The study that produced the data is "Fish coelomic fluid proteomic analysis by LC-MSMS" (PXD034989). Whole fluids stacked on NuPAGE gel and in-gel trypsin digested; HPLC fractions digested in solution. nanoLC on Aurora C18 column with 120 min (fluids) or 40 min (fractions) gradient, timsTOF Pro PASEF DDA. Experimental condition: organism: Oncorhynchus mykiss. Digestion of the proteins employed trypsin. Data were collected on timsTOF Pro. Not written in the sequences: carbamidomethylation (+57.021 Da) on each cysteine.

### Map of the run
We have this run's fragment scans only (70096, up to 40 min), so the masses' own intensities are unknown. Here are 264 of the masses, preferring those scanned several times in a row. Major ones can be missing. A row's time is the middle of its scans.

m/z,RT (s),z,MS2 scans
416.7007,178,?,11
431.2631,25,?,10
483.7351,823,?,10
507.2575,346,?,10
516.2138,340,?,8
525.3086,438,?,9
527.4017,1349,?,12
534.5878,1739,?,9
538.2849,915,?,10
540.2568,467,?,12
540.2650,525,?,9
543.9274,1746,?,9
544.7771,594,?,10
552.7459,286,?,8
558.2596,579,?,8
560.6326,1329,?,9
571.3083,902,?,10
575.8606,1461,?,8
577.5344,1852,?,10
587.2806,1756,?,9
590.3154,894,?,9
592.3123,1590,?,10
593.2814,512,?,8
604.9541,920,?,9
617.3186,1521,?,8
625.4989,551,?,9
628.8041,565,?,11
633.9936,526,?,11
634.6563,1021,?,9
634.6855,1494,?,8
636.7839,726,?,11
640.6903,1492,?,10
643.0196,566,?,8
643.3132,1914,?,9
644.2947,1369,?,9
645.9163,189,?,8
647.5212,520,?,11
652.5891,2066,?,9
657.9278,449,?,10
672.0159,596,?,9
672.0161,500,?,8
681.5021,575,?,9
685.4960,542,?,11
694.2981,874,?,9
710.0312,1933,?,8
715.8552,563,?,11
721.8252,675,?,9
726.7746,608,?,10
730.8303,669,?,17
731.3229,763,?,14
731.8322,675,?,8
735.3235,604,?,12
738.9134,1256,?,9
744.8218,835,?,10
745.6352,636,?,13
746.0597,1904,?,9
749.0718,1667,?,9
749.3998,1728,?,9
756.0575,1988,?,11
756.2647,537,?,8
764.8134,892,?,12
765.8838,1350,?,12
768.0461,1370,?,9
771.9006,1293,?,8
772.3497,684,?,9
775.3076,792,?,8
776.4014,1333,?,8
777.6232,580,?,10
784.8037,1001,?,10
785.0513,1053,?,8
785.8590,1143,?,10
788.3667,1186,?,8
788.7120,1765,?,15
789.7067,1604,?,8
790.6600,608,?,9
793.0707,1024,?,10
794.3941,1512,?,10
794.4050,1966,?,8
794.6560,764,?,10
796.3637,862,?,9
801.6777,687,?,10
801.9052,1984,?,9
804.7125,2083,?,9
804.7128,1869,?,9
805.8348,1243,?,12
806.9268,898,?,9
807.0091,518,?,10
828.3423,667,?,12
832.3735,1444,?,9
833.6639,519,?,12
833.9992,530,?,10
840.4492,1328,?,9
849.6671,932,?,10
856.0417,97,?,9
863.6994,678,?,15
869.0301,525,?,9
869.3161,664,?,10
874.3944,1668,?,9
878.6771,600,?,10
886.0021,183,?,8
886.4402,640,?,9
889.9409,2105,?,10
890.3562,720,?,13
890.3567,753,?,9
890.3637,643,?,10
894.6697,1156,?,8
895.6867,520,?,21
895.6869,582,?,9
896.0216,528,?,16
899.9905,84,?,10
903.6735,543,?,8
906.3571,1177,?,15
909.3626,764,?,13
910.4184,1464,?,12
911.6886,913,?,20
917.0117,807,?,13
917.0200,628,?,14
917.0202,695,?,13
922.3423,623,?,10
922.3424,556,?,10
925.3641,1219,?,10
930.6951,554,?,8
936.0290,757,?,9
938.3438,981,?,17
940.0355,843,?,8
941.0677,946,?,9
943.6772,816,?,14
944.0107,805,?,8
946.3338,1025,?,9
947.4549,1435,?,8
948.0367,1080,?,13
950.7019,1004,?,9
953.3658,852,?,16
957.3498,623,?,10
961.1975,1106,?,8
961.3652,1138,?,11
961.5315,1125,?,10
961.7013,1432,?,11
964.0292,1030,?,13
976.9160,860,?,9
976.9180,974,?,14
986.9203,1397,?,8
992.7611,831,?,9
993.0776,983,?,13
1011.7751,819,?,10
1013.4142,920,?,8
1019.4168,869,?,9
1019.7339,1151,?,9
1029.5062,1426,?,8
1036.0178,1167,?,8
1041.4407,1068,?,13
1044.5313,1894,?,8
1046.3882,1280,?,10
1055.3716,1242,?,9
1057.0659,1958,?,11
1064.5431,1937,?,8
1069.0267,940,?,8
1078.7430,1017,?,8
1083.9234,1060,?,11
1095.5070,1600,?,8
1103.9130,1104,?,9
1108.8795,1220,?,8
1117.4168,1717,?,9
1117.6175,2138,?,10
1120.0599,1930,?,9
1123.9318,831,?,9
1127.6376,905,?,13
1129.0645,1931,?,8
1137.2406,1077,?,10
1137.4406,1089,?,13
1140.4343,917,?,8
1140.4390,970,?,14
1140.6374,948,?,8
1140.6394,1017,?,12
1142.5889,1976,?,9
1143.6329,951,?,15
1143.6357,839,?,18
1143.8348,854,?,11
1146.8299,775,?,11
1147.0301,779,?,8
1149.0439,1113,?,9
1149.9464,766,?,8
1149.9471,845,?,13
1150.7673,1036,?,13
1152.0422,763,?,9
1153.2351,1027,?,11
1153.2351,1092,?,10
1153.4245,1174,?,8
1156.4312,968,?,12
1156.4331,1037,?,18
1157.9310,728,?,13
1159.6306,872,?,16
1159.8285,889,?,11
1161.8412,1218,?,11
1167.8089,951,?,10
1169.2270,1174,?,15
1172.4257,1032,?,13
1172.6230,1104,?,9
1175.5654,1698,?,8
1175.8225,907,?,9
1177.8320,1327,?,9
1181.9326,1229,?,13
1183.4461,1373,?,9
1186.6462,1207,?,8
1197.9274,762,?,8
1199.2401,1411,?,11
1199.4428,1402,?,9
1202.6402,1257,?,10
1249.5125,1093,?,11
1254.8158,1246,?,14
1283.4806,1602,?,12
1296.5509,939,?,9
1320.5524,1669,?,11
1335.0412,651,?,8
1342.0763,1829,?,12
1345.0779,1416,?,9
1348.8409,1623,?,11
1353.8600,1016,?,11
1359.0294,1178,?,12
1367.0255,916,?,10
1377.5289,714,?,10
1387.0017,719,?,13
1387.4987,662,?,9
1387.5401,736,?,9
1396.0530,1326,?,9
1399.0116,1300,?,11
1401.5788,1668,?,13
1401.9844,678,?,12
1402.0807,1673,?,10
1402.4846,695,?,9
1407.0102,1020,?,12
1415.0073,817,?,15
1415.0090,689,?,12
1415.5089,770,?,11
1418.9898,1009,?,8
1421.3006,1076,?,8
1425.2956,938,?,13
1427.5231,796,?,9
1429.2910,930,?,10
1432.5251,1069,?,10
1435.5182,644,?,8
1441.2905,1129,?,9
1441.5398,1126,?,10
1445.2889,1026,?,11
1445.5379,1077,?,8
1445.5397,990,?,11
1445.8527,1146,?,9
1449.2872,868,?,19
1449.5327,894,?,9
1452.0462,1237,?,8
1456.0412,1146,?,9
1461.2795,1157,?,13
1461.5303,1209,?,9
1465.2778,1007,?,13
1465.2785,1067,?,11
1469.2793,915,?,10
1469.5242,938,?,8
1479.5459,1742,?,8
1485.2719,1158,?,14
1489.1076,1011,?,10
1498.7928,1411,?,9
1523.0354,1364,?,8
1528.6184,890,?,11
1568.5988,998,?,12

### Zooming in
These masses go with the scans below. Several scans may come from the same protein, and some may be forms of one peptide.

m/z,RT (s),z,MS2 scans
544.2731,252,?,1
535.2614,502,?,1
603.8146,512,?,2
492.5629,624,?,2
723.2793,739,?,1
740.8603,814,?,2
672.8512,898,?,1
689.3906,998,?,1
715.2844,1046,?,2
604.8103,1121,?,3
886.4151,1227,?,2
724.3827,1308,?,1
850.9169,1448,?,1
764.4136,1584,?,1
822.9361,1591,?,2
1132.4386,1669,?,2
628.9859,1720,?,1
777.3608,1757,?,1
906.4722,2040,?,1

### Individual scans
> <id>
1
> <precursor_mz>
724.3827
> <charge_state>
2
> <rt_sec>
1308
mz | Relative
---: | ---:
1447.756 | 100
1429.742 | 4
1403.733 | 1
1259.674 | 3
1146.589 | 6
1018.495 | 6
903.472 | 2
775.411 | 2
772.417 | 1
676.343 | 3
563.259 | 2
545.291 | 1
Peptide matches: {"TSIKDQVIEMQR": "firm"}
Protein: Fibrinogen alpha chain (A0A8K9UN39, Oncorhynchus mykiss)
Assignments: {"563.259": "y4", "676.343": "y5", "775.411": "y6", "903.472": "y7", "1018.495": "y8", "1146.589": "y9", "1259.674": "y10", "545.291": "b5", "772.417": "b7", "1447.756": "prec"}

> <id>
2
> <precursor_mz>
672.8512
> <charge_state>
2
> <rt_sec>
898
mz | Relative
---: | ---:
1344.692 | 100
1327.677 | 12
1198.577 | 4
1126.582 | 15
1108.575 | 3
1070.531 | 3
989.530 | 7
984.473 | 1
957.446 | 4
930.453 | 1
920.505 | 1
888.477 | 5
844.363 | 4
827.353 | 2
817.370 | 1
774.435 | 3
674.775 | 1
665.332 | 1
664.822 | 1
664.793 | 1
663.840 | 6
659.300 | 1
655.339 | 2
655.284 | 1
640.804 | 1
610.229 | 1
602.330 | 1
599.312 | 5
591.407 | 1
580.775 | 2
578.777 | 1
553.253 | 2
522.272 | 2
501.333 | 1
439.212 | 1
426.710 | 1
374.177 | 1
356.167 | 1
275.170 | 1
Peptide matches: {"FAHTNSGELLQK": "firm"}
Protein: Protein disulfide-isomerase (GSONMT00081666001, A0A060W539, Oncorhynchus mykiss)
Assignments: {"275.170": "y2", "501.333": "y4", "774.435": "y7", "888.477": "y8", "989.530": "y9", "1126.582": "y10", "599.312": "y11^2+", "356.167": "b3", "844.363": "b8", "957.446": "b9", "1070.531": "b10", "1198.577": "b11", "1108.575": "y10-H2O", "439.212": "b4-H2O", "553.253": "b5-H2O", "663.840": "prec-H2O^2+", "1344.692": "prec"}

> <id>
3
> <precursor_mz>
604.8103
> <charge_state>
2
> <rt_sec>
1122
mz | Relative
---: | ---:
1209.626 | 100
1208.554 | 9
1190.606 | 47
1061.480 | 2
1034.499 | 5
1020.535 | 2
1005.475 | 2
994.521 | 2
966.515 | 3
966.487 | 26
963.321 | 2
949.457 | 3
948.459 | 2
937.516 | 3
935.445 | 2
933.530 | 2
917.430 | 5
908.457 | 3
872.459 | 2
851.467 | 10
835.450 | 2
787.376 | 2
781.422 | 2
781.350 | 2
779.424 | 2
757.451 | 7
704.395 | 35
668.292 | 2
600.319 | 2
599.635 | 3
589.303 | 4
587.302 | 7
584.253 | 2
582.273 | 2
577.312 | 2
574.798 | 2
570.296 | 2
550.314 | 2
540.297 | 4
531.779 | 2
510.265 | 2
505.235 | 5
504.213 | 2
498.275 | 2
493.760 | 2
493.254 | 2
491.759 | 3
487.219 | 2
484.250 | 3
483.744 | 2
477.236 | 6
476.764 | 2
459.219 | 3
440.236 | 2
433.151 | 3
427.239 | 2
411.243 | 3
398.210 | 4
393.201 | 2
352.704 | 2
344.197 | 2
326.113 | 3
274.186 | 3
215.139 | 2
Peptide matches: {"ELDFVGHHVR": "firm"}
Protein: EF-hand domain-containing protein (GSONMT00081647001, A0A060VZR9, Oncorhynchus mykiss)
Assignments: {"274.186": "y2", "411.243": "y3", "704.395": "y6", "352.704": "y6^2+", "851.467": "y7", "966.487": "y8", "483.744": "y8^2+", "540.297": "y9^2+", "505.235": "b4", "935.445": "b8", "1034.499": "b9", "949.457": "y8-NH3", "531.779": "y9-NH3^2+", "487.219": "b4-H2O", "917.430": "b8-H2O", "459.219": "b8-H2O^2+", "215.139": "a2", "477.236": "a4"}

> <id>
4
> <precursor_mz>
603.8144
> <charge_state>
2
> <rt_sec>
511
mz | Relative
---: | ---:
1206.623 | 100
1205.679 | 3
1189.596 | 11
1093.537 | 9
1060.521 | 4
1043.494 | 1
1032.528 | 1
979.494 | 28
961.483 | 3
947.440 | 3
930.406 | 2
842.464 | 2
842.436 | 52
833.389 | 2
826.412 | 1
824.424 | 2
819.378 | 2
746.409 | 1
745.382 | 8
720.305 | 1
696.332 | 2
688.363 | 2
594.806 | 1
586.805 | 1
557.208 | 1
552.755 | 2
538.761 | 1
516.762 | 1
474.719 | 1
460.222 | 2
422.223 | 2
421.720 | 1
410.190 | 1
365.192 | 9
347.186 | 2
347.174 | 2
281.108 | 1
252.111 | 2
Peptide matches: {"INHPGGQDQLK": "firm"}
Protein: EF-hand domain-containing protein (GSONMT00081647001, A0A060VZR9, Oncorhynchus mykiss)
Assignments: {"688.363": "y6", "745.382": "y7", "842.436": "y8", "421.720": "y8^2+", "979.494": "y9", "1093.537": "y10", "365.192": "b3", "819.378": "b8", "410.190": "b8^2+", "947.440": "b9", "1060.521": "b10", "824.424": "y8-H2O", "961.483": "y9-H2O", "538.761": "y10-NH3^2+", "347.186": "b3-H2O", "930.406": "b9-NH3", "1043.494": "b10-NH3", "1032.528": "a10", "594.806": "prec-H2O^2+", "1206.623": "prec", "252.111": "internal NH"}

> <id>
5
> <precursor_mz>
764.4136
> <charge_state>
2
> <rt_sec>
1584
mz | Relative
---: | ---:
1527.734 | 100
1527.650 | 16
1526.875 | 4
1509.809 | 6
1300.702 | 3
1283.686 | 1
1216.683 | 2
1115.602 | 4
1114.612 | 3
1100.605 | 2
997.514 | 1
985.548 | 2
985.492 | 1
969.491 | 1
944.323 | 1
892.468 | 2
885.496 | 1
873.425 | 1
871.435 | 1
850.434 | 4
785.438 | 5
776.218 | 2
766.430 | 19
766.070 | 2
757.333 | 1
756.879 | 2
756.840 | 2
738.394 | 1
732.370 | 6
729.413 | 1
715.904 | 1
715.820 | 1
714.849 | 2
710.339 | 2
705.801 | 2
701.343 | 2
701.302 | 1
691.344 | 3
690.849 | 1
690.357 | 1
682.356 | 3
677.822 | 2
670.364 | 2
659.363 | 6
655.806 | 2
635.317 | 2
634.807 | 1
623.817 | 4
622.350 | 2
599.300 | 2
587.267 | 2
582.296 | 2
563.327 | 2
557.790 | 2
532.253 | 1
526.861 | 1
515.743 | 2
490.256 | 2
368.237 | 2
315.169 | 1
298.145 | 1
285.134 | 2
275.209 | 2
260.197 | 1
Peptide matches: {"VQSVETVGSLHIMK": "good"}
Protein: Fibrinogen alpha chain (A0A8K9UN39, Oncorhynchus mykiss)
Assignments: {"785.438": "y7", "985.548": "y9", "1114.612": "y10", "557.790": "y10^2+", "1300.702": "y12", "315.169": "b3", "1283.686": "y12-NH3", "298.145": "b3-NH3", "682.356": "b13-H2O^2+"}

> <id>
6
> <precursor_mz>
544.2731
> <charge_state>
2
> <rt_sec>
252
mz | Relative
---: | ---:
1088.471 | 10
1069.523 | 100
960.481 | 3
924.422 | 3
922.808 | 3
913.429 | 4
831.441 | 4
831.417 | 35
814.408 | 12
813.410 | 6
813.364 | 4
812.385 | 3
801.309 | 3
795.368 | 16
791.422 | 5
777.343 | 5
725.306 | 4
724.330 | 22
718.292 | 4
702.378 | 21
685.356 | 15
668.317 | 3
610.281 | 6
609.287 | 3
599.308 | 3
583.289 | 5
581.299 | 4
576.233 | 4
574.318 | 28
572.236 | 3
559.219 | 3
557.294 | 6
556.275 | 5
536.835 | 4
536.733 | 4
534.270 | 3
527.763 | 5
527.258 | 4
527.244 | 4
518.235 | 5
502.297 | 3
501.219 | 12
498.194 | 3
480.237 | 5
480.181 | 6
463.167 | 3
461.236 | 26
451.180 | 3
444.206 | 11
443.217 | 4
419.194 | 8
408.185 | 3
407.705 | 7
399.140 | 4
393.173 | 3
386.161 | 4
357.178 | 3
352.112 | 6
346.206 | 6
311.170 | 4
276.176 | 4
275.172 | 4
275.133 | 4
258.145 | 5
Peptide matches: {"QQEQLDAQK": "firm"}
Protein: EF-hand domain-containing protein (GSONMT00081647001, A0A060VZR9, Oncorhynchus mykiss)
Assignments: {"275.172": "y2", "346.206": "y3", "461.236": "y4", "574.318": "y5", "702.378": "y6", "831.417": "y7", "480.237": "y8^2+", "386.161": "b3", "813.364": "b7", "258.145": "y2-NH3", "443.217": "y4-H2O", "444.206": "y4-NH3", "557.294": "y5-NH3", "685.356": "y6-NH3", "813.410": "y7-H2O", "814.408": "y7-NH3", "407.705": "y7-NH3^2+", "609.287": "b5-H2O", "610.281": "b5-NH3", "724.330": "b6-H2O", "725.306": "b6-NH3", "795.368": "b7-H2O", "924.422": "b8-NH3", "357.178": "internal QLD"}

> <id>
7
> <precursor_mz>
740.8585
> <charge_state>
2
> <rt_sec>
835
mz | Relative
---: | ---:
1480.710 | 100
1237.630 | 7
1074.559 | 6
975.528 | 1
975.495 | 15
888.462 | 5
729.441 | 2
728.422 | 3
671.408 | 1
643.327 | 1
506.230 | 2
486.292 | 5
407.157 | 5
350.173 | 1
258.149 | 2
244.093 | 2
Peptide matches: {"DQYVSCGGKPLEK": "firm"}
Protein: ZP domain-containing protein (GSONMT00023065001, A0A060Z557, Oncorhynchus mykiss)
Assignments: {"486.292": "y4", "671.408": "y6", "728.422": "y7", "888.462": "y8", "975.495": "y9", "1074.559": "y10", "1237.630": "y11", "244.093": "b2", "407.157": "b3", "506.230": "b4", "258.149": "y2-H2O", "1480.710": "prec", "350.173": "internal YVS"}

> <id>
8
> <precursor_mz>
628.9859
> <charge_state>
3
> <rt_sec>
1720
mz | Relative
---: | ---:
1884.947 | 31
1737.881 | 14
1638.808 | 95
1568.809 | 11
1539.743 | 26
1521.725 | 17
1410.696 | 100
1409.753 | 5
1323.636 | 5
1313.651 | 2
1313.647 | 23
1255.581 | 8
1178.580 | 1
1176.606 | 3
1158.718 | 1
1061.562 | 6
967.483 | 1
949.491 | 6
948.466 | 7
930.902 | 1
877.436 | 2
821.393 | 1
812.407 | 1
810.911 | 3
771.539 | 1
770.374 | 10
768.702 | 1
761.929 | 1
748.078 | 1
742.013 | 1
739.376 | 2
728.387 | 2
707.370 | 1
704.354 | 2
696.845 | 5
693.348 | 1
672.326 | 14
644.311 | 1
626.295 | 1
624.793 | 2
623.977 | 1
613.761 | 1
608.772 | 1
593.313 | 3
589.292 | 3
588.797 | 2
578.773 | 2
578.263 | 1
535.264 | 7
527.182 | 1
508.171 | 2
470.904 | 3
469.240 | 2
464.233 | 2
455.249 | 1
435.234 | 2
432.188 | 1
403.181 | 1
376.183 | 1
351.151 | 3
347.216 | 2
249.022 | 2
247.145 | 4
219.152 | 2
Peptide matches: {"FVVEPHDLYLHCTVR": "firm"}
Protein: ZP domain-containing protein (GSONMT00023065001, A0A060Z557, Oncorhynchus mykiss)
Assignments: {"535.264": "y4", "672.326": "y5", "948.466": "y7", "1061.562": "y8", "588.797": "y9^2+", "1313.647": "y10", "1410.696": "y11", "1539.743": "y12", "770.374": "y12^2+", "1638.808": "y13", "1737.881": "y14", "247.145": "b2", "469.240": "b8^2+", "696.845": "y11-H2O^2+", "1521.725": "y12-H2O", "810.911": "y13-H2O^2+", "219.152": "a2", "1884.947": "prec", "626.295": "internal PHDLY", "739.376": "internal PHDLYL"}

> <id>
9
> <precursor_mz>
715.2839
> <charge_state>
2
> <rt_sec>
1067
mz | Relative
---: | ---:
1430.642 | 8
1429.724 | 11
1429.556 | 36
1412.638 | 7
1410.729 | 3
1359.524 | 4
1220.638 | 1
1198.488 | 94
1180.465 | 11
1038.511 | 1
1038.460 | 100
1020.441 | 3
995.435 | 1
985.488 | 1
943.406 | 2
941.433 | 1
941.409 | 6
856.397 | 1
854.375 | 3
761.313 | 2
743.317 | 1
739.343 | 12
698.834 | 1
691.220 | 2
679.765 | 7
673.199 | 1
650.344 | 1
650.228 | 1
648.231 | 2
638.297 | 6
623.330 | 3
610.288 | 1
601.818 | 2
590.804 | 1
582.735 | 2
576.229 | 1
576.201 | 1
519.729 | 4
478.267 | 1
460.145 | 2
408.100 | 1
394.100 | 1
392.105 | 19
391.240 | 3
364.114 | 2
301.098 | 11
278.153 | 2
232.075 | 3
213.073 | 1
Peptide matches: {"ACCPSDTCSLMK": "firm"}
Protein: C1q domain-containing protein (LOC110538203, A0A8C7PIU8, Oncorhynchus mykiss)
Assignments: {"278.153": "y2", "391.240": "y3", "478.267": "y4", "638.297": "y5", "739.343": "y6", "854.375": "y7", "941.409": "y8", "1038.460": "y9", "519.729": "y9^2+", "1198.488": "y10", "679.765": "y11^2+", "232.075": "b2", "392.105": "b3", "576.201": "b5", "691.220": "b6", "1020.441": "y9-H2O", "1180.465": "y10-H2O", "673.199": "b6-H2O", "364.114": "a3", "1429.556": "prec", "648.231": "internal PSDTCS"}

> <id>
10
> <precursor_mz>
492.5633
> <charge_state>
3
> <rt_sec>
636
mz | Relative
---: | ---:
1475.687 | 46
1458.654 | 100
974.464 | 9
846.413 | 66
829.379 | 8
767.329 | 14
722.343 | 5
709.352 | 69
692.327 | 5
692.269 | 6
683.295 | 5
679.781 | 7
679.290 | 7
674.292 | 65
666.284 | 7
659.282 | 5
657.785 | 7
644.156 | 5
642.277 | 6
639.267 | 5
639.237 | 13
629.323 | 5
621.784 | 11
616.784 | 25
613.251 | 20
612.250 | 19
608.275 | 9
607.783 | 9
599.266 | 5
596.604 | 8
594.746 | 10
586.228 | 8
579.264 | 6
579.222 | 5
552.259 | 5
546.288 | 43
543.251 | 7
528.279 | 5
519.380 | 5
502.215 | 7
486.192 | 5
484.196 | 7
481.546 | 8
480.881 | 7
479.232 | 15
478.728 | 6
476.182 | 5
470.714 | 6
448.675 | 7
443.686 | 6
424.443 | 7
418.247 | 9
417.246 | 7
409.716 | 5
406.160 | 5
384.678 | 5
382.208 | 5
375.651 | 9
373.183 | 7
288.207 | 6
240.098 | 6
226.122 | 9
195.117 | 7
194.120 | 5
Peptide matches: {"KDEEQHYEELR": "firm"}
Protein: EF-hand domain-containing protein (GSONMT00081647001, A0A060VZR9, Oncorhynchus mykiss)
Assignments: {"288.207": "y2", "417.246": "y3", "546.288": "y4", "709.352": "y5", "846.413": "y6", "974.464": "y7", "552.259": "y8^2+", "616.784": "y9^2+", "674.292": "y10^2+", "502.215": "b4", "767.329": "b6", "594.746": "b9^2+", "528.279": "y4-H2O", "692.327": "y5-NH3", "829.379": "y6-NH3", "478.728": "y7-H2O^2+", "479.232": "y7-NH3^2+", "543.251": "y8-H2O^2+", "607.783": "y9-H2O^2+", "608.275": "y9-NH3^2+", "226.122": "b2-H2O", "484.196": "b4-H2O", "613.251": "b5-NH3", "375.651": "b6-NH3^2+", "586.228": "b9-NH3^2+", "642.277": "b10-H2O^2+"}

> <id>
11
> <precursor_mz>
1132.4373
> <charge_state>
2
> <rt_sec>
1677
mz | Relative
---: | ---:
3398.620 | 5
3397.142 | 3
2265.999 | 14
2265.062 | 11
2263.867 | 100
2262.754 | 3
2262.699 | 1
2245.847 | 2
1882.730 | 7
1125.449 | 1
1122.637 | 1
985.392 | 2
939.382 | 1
Peptide matches: {"MYSPNLEEDDMTEM[Oxidation]EEER": "tentative", "MYSPNLEEDDM[Oxidation]TEMEEER": "speculative"}
The peaks do not settle the modification site.
Protein: EF-hand domain-containing protein (GSONMT00081647001, A0A060VZR9, Oncorhynchus mykiss), if the peptide is right
Assignments (top candidate): {"939.382": "y7", "1882.730": "y15", "985.392": "y16^2+", "2263.867": "prec"}

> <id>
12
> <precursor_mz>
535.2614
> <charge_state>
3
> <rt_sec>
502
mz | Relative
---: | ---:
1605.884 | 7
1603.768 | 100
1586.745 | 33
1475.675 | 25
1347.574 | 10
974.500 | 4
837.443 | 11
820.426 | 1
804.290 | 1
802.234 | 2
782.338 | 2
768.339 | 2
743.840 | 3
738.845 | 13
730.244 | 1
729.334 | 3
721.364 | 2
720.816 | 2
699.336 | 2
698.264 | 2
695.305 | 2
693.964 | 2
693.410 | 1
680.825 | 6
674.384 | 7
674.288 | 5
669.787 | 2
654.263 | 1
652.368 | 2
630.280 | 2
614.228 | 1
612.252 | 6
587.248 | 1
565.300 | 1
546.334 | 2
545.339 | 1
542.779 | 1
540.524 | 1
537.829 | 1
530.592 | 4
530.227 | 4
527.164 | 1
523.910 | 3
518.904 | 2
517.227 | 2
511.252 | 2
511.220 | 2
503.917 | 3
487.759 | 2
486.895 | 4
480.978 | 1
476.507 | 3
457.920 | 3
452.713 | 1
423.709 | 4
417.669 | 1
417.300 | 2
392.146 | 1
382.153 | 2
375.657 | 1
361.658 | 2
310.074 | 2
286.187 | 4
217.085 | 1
Compared with scan 10, this peptide measures about 128.09 Da heavier. Moved by the same mass, divided by the ion's charge: that scan's y3 to 545.339 (y4 here), y4 to 674.384 (y5 here), y5 to 837.443 (y6 here), y6 to 974.500 (y7 here), y9^2+ to 680.825 (y10^2+ here).
Peptide matches: {"KDEEQHYEELRK": "firm"}
Protein: EF-hand domain-containing protein (GSONMT00081647001, A0A060VZR9, Oncorhynchus mykiss)
Assignments: {"545.339": "y4", "674.384": "y5", "837.443": "y6", "974.500": "y7", "487.759": "y7^2+", "680.825": "y10^2+", "1475.675": "y11", "630.280": "b5", "530.227": "b8^2+", "729.334": "b11^2+", "286.187": "y2-NH3", "820.426": "y6-NH3", "542.779": "y8-H2O^2+", "612.252": "b5-H2O", "375.657": "b6-NH3^2+", "720.816": "b11-NH3^2+", "1603.768": "prec"}

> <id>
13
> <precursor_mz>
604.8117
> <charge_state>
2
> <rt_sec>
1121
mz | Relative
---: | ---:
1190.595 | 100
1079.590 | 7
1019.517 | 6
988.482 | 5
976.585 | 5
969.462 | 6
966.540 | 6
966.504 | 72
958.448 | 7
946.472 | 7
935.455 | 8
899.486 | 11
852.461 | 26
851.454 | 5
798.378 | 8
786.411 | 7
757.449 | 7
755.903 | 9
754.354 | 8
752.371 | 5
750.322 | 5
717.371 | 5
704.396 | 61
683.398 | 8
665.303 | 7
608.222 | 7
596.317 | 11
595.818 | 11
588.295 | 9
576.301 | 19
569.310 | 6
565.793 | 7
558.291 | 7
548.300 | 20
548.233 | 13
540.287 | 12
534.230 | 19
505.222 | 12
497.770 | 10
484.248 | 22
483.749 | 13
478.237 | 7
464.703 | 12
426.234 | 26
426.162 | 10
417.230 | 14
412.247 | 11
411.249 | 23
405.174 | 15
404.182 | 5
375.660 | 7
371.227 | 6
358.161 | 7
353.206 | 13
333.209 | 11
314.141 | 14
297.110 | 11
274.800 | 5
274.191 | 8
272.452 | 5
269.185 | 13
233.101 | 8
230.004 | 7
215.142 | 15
Same precursor as scan 3 and at about the same time. Recurring here: that scan's b8, y2, y3, y6, y7, y8, y8^2+ and y9^2+.
Peptide matches: {"ELDFVGHHVR": "firm"}
Protein: EF-hand domain-containing protein (GSONMT00081647001, A0A060VZR9, Oncorhynchus mykiss)
Assignments: {"274.191": "y2", "411.249": "y3", "548.300": "y4", "704.396": "y6", "851.454": "y7", "426.234": "y7^2+", "966.504": "y8", "483.749": "y8^2+", "1079.590": "y9", "540.287": "y9^2+", "358.161": "b3", "505.222": "b4", "798.378": "b7", "935.455": "b8", "588.295": "y5-NH3", "215.142": "a2", "595.818": "prec-H2O^2+", "596.317": "prec-H2O^2+ iso1"}

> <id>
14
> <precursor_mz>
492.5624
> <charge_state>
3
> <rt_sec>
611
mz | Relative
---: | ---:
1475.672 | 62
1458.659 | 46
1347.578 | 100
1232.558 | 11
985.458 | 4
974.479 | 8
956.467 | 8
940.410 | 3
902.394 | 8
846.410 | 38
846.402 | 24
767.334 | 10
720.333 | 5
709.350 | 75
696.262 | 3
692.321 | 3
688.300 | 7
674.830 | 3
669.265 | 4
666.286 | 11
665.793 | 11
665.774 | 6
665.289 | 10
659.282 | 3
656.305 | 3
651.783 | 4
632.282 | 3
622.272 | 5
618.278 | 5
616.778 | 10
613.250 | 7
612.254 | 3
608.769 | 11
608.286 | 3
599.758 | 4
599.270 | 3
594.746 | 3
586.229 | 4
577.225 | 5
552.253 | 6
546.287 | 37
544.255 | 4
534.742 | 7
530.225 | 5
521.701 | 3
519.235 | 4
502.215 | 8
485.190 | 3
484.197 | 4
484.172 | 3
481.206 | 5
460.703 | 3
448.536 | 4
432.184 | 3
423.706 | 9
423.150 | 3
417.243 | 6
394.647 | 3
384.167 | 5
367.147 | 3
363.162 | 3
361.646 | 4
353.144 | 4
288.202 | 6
The same precursor as scan 10 and at about the same time. Recurring here: scan 10's y2, y3, y4, y5, y6, y7, y8^2+ and y9^2+.
Peptide matches: {"KDEEQHYEELR": "firm"}
Protein: EF-hand domain-containing protein (GSONMT00081647001, A0A060VZR9, Oncorhynchus mykiss)
Assignments: {"288.202": "y2", "417.243": "y3", "546.287": "y4", "709.350": "y5", "846.410": "y6", "423.706": "y6^2+", "974.479": "y7", "552.253": "y8^2+", "1232.558": "y9", "616.778": "y9^2+", "1347.578": "y10", "502.215": "b4", "767.334": "b6", "384.167": "b6^2+", "530.225": "b8^2+", "594.746": "b9^2+", "692.321": "y5-NH3", "956.467": "y7-H2O", "665.289": "y10-H2O^2+", "665.774": "y10-NH3^2+", "484.197": "b4-H2O", "485.190": "b4-NH3", "612.254": "b5-H2O", "613.250": "b5-NH3", "521.701": "b8-NH3^2+", "586.229": "b9-NH3^2+", "1475.672": "prec", "665.793": "y10-H2O^2+ iso1"}

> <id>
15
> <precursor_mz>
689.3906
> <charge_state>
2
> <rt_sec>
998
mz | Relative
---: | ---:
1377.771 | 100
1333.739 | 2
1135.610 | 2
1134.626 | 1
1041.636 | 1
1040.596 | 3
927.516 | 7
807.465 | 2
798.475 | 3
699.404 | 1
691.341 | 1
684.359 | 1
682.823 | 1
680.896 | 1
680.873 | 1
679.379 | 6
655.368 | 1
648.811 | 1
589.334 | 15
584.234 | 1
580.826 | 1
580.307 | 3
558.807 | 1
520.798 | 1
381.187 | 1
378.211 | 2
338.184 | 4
Peptide matches: {"TVHIEVKPETPK": "firm"}
Protein: Eukaryotic translation initiation factor 5B (LOC110527355, A0A8K9UZA4, Oncorhynchus mykiss)
Assignments: {"699.404": "y6", "798.475": "y7", "927.516": "y8", "1040.596": "y9", "520.798": "y9^2+", "589.334": "y10^2+", "338.184": "b3", "580.307": "b5", "679.379": "b6", "807.465": "b7", "1134.626": "b10", "580.826": "y10-NH3^2+", "558.807": "b10-H2O^2+", "680.873": "prec-NH3^2+", "1377.771": "prec"}

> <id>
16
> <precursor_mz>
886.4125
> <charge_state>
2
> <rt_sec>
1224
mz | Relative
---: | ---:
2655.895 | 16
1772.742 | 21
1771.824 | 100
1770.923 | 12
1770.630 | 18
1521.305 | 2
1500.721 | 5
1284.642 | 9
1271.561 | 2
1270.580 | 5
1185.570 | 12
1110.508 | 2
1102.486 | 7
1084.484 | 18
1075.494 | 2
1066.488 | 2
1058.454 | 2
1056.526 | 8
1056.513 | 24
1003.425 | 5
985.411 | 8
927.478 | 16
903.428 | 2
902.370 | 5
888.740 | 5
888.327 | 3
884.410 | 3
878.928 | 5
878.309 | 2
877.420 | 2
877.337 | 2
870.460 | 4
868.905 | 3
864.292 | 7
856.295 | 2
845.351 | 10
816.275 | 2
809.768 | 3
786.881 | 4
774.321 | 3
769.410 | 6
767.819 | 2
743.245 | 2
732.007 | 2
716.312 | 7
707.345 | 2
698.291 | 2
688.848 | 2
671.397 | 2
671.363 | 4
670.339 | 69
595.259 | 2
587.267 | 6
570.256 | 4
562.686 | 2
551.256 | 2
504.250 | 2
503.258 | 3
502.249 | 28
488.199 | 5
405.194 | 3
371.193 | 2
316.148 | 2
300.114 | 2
Peptide matches: {"AEASEVEEGTVPAPEEK": "firm"}
Protein: Matrin 3-like 1.1 (LOC110504508, A0A8C7TCP8, Oncorhynchus mykiss)
Assignments: {"405.194": "y3", "502.249": "y4", "670.339": "y6", "769.410": "y7", "870.460": "y8", "927.478": "y9", "1056.526": "y10", "1185.570": "y11", "1284.642": "y12", "707.345": "y13^2+", "1500.721": "y14", "488.199": "b5", "587.267": "b6", "716.312": "b7", "845.351": "b8", "902.370": "b9", "1003.425": "b10", "1102.486": "b11", "1270.580": "b13", "698.291": "b7-H2O", "985.411": "b10-H2O", "1084.484": "b11-H2O", "877.420": "prec-H2O^2+", "1771.824": "prec", "316.148": "internal SEV"}

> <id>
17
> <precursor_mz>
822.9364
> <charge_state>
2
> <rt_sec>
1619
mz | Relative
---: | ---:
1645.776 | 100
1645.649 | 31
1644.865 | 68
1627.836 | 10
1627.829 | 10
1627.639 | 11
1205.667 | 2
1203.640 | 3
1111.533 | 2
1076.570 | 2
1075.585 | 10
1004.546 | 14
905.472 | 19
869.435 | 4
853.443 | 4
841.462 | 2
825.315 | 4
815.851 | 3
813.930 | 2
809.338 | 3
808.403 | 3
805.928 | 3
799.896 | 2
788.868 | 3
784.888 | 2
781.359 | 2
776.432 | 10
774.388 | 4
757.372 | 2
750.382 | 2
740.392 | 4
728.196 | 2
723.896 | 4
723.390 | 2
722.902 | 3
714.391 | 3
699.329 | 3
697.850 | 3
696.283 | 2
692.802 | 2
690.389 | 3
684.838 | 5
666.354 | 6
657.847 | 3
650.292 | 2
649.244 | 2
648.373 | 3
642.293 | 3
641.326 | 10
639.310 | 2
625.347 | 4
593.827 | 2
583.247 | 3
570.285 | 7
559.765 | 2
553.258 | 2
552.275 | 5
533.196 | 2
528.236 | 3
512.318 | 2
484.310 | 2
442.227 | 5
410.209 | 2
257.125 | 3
Peptide matches: {"AELQQAVEQM[Oxidation]QIIK": "firm"}
Protein: EF-hand domain-containing protein (GSONMT00081647001, A0A060VZR9, Oncorhynchus mykiss)
Assignments: {"648.373": "y5", "776.432": "y6", "905.472": "y7", "1004.546": "y8", "1075.585": "y9", "1203.640": "y10", "666.354": "y11^2+", "722.902": "y12^2+", "442.227": "b4", "570.285": "b5", "641.326": "b6", "740.392": "b7", "869.435": "b8", "484.310": "y4-NH3", "657.847": "y11-NH3^2+", "714.391": "y12-NH3^2+", "552.275": "b5-H2O", "553.258": "b5-NH3", "813.930": "prec-H2O^2+", "1644.865": "prec"}

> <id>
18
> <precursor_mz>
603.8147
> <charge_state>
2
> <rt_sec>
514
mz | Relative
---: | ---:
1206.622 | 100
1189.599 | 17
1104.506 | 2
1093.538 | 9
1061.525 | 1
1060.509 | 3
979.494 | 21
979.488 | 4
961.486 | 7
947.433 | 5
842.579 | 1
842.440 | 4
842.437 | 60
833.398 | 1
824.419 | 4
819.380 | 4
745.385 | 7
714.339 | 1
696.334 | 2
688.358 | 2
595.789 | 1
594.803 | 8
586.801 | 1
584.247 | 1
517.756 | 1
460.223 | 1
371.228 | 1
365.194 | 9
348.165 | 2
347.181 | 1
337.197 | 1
The same precursor as scan 4 and at about the same time. Recurring here: that scan's b8, b9, b10, y6, y7, y8, y9 and y10.
Peptide matches: {"INHPGGQDQLK": "firm"}
Protein: EF-hand domain-containing protein (GSONMT00081647001, A0A060VZR9, Oncorhynchus mykiss)
Assignments: {"688.358": "y6", "745.385": "y7", "842.437": "y8", "979.494": "y9", "1093.538": "y10", "365.194": "b3", "819.380": "b8", "947.433": "b9", "1060.509": "b10", "371.228": "y3-NH3", "824.419": "y8-H2O", "961.486": "y9-H2O", "347.181": "b3-H2O", "348.165": "b3-NH3", "337.197": "a3", "1206.622": "prec"}

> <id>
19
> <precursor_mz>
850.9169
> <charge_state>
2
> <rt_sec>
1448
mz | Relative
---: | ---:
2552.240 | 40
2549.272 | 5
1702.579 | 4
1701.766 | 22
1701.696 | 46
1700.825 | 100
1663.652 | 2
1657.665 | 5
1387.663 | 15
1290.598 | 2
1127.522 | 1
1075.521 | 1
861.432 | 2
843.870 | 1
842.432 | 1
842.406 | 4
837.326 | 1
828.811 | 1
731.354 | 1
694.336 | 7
Peptide matches: {"LEAPQSVDTGLHYDR": "good"}
Protein: EF-hand domain-containing protein (GSONMT00081647001, A0A060VZR9, Oncorhynchus mykiss)
Assignments: {"861.432": "y7", "1075.521": "y9", "1290.598": "y11", "1387.663": "y12", "694.336": "y12^2+", "842.406": "prec-NH3^2+", "1700.825": "prec"}

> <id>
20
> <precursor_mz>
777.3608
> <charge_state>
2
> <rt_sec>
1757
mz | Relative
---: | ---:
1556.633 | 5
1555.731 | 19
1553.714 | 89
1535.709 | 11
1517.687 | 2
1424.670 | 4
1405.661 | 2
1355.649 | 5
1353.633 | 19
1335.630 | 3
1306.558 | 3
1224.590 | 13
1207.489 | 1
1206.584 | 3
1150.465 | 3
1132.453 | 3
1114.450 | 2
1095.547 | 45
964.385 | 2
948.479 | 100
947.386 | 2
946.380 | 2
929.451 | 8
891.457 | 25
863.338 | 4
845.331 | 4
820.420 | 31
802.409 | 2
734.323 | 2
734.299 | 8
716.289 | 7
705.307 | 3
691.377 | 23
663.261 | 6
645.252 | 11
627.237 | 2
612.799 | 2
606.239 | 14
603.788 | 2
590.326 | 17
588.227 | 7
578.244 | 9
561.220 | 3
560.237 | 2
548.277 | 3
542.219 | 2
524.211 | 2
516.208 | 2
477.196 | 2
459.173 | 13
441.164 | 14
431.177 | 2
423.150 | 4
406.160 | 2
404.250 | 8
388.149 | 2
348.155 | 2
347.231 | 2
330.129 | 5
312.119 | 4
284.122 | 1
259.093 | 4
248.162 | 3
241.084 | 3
Peptide matches: {"EAEEFGAETWGVTK": "firm"}
Protein: Calreticulin (A0A8C7M2H3, Oncorhynchus mykiss)
Assignments: {"248.162": "y2", "347.231": "y3", "404.250": "y4", "590.326": "y5", "691.377": "y6", "820.420": "y7", "891.457": "y8", "948.479": "y9", "1095.547": "y10", "548.277": "y10^2+", "1224.590": "y11", "612.799": "y11^2+", "1353.633": "y12", "1424.670": "y13", "330.129": "b3", "459.173": "b4", "606.239": "b5", "663.261": "b6", "734.299": "b7", "863.338": "b8", "964.385": "b9", "1150.465": "b10", "1207.489": "b11", "1306.558": "b12", "802.409": "y7-H2O", "1206.584": "y11-H2O", "603.788": "y11-H2O^2+", "1335.630": "y12-H2O", "312.119": "b3-H2O", "441.164": "b4-H2O", "588.227": "b5-H2O", "645.252": "b6-H2O", "716.289": "b7-H2O", "845.331": "b8-H2O", "946.380": "b9-H2O", "1132.453": "b10-H2O", "431.177": "a4", "578.244": "a5", "1553.714": "prec", "241.084": "internal EE-H2O", "259.093": "internal EE", "388.149": "internal EEF-H2O", "406.160": "internal EEF", "477.196": "internal AEEF"}

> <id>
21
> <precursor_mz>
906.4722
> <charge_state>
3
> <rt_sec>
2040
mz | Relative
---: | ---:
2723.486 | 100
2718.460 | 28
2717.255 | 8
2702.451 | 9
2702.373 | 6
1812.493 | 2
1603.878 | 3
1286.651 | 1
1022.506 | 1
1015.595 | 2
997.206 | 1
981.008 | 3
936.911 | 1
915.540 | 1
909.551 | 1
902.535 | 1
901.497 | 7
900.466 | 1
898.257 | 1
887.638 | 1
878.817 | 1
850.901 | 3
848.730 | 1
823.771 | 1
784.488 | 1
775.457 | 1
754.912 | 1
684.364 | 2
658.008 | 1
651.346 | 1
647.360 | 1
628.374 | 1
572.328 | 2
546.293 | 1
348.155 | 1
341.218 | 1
Peptide matches: {"KFEGVLQLVQDCGDNLQSLQAQVK": "tentative"}
Protein: Olfactomedin 4-like 2 (si:ch211-194m7.8, A0A060X8D9, Oncorhynchus mykiss), if the peptide is right
Assignments: {"901.497": "y8", "1022.506": "y18^2+", "915.540": "b8", "1286.651": "y23-NH3^2+", "900.466": "prec-H2O^3+"}

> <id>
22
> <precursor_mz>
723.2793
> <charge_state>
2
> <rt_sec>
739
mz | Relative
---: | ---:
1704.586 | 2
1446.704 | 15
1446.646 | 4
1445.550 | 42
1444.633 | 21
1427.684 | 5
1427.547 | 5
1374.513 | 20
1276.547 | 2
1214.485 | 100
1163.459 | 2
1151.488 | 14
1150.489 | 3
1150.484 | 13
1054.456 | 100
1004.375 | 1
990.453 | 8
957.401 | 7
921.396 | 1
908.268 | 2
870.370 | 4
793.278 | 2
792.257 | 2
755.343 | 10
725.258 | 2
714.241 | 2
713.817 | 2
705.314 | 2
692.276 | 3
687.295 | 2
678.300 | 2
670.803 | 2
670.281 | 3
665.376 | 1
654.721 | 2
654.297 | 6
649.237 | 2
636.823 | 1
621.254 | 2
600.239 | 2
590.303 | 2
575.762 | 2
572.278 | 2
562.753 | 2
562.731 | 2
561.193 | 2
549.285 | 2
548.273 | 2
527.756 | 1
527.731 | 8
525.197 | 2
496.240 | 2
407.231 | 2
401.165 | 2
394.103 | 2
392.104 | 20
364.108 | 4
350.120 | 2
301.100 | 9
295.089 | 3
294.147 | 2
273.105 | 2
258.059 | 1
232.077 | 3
Compared with scan 9, the neutral mass is about 15.99 Da heavier. Shared peaks include that scan's b2 and b3. Moved by the same mass: scan 9's y2 to 294.147, y3 to 407.231, y5 to 654.297, y6 to 755.343, y7 to 870.370.
Peptide matches: {"ACCPSDTCSLM[Oxidation]K": "firm"}
Protein: C1q domain-containing protein (LOC110538203, A0A8C7PIU8, Oncorhynchus mykiss)
Assignments: {"294.147": "y2", "407.231": "y3", "654.297": "y5", "755.343": "y6", "870.370": "y7", "957.401": "y8", "1054.456": "y9", "527.731": "y9^2+", "1214.485": "y10", "1374.513": "y11", "232.077": "b2", "392.104": "b3", "792.257": "b7", "990.453": "y9-CH4SO", "1150.489": "y10-CH4SO", "364.108": "a3", "1445.550": "prec", "401.165": "internal PSDT", "561.193": "internal PSDTC"}

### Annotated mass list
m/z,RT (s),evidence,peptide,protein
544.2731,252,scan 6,QQEQLDAQK,EF-hand domain-containing protein (A0A060VZR9)
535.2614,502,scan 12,KDEEQHYEELRK,EF-hand domain-containing protein (A0A060VZR9)
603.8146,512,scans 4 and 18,INHPGGQDQLK,EF-hand domain-containing protein (A0A060VZR9)
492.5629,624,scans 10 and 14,KDEEQHYEELR,EF-hand domain-containing protein (A0A060VZR9)
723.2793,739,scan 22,ACCPSDTCSLM[Oxidation]K,C1q domain-containing protein (A0A8C7PIU8)
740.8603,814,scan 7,DQYVSCGGKPLEK,ZP domain-containing protein (A0A060Z557)
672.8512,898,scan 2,FAHTNSGELLQK,Protein disulfide-isomerase (A0A060W539)
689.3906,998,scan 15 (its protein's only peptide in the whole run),TVHIEVKPETPK,Eukaryotic translation initiation factor 5B (A0A8K9UZA4) (rests on one peptide)
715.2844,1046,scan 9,ACCPSDTCSLMK,C1q domain-containing protein (A0A8C7PIU8)
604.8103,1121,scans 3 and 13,ELDFVGHHVR,EF-hand domain-containing protein (A0A060VZR9)
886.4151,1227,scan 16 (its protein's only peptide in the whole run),AEASEVEEGTVPAPEEK,Matrin 3-like 1.1 (A0A8C7TCP8) (rests on one peptide)
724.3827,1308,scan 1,TSIKDQVIEMQR,Fibrinogen alpha chain (A0A8K9UN39)
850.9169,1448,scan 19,LEAPQSVDTGLHYDR,EF-hand domain-containing protein (A0A060VZR9)
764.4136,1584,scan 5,VQSVETVGSLHIMK,Fibrinogen alpha chain (A0A8K9UN39)
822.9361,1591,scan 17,AELQQAVEQM[Oxidation]QIIK,EF-hand domain-containing protein (A0A060VZR9)
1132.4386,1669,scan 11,MYSPNLEEDDMTEM[Oxidation]EEER (uncertain),"EF-hand domain-containing protein (A0A060VZR9), if the peptide is right"
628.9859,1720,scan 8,FVVEPHDLYLHCTVR,ZP domain-containing protein (A0A060Z557)
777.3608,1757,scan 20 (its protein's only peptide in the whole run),EAEEFGAETWGVTK,Calreticulin (A0A8C7M2H3) (rests on one peptide)
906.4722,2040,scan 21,KFEGVLQLVQDCGDNLQSLQAQVK (uncertain),"si:ch211-194m7.8, if the peptide is right"

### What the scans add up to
- Scans 1 and 5: 2 peptides of Fibrinogen alpha chain (A0A8K9UN39, Oncorhynchus mykiss). These scans cover residues 136-147 and 191-204 of its 405 residues.
- Scans 3, 4, 6, 10, 12, 13, 14, 17, 18 and 19: 7 peptides of EF-hand domain-containing protein (GSONMT00081647001, A0A060VZR9, Oncorhynchus mykiss). These scans cover residues 40-54, 89-98, 199-210, 218-228 and 376-398 of its 446 residues. Scan 11 may belong here too.
- Scans 7 and 8: 2 peptides of ZP domain-containing protein (GSONMT00023065001, A0A060Z557, Oncorhynchus mykiss). These scans cover residues 125-137 and 302-316 of its 397 residues.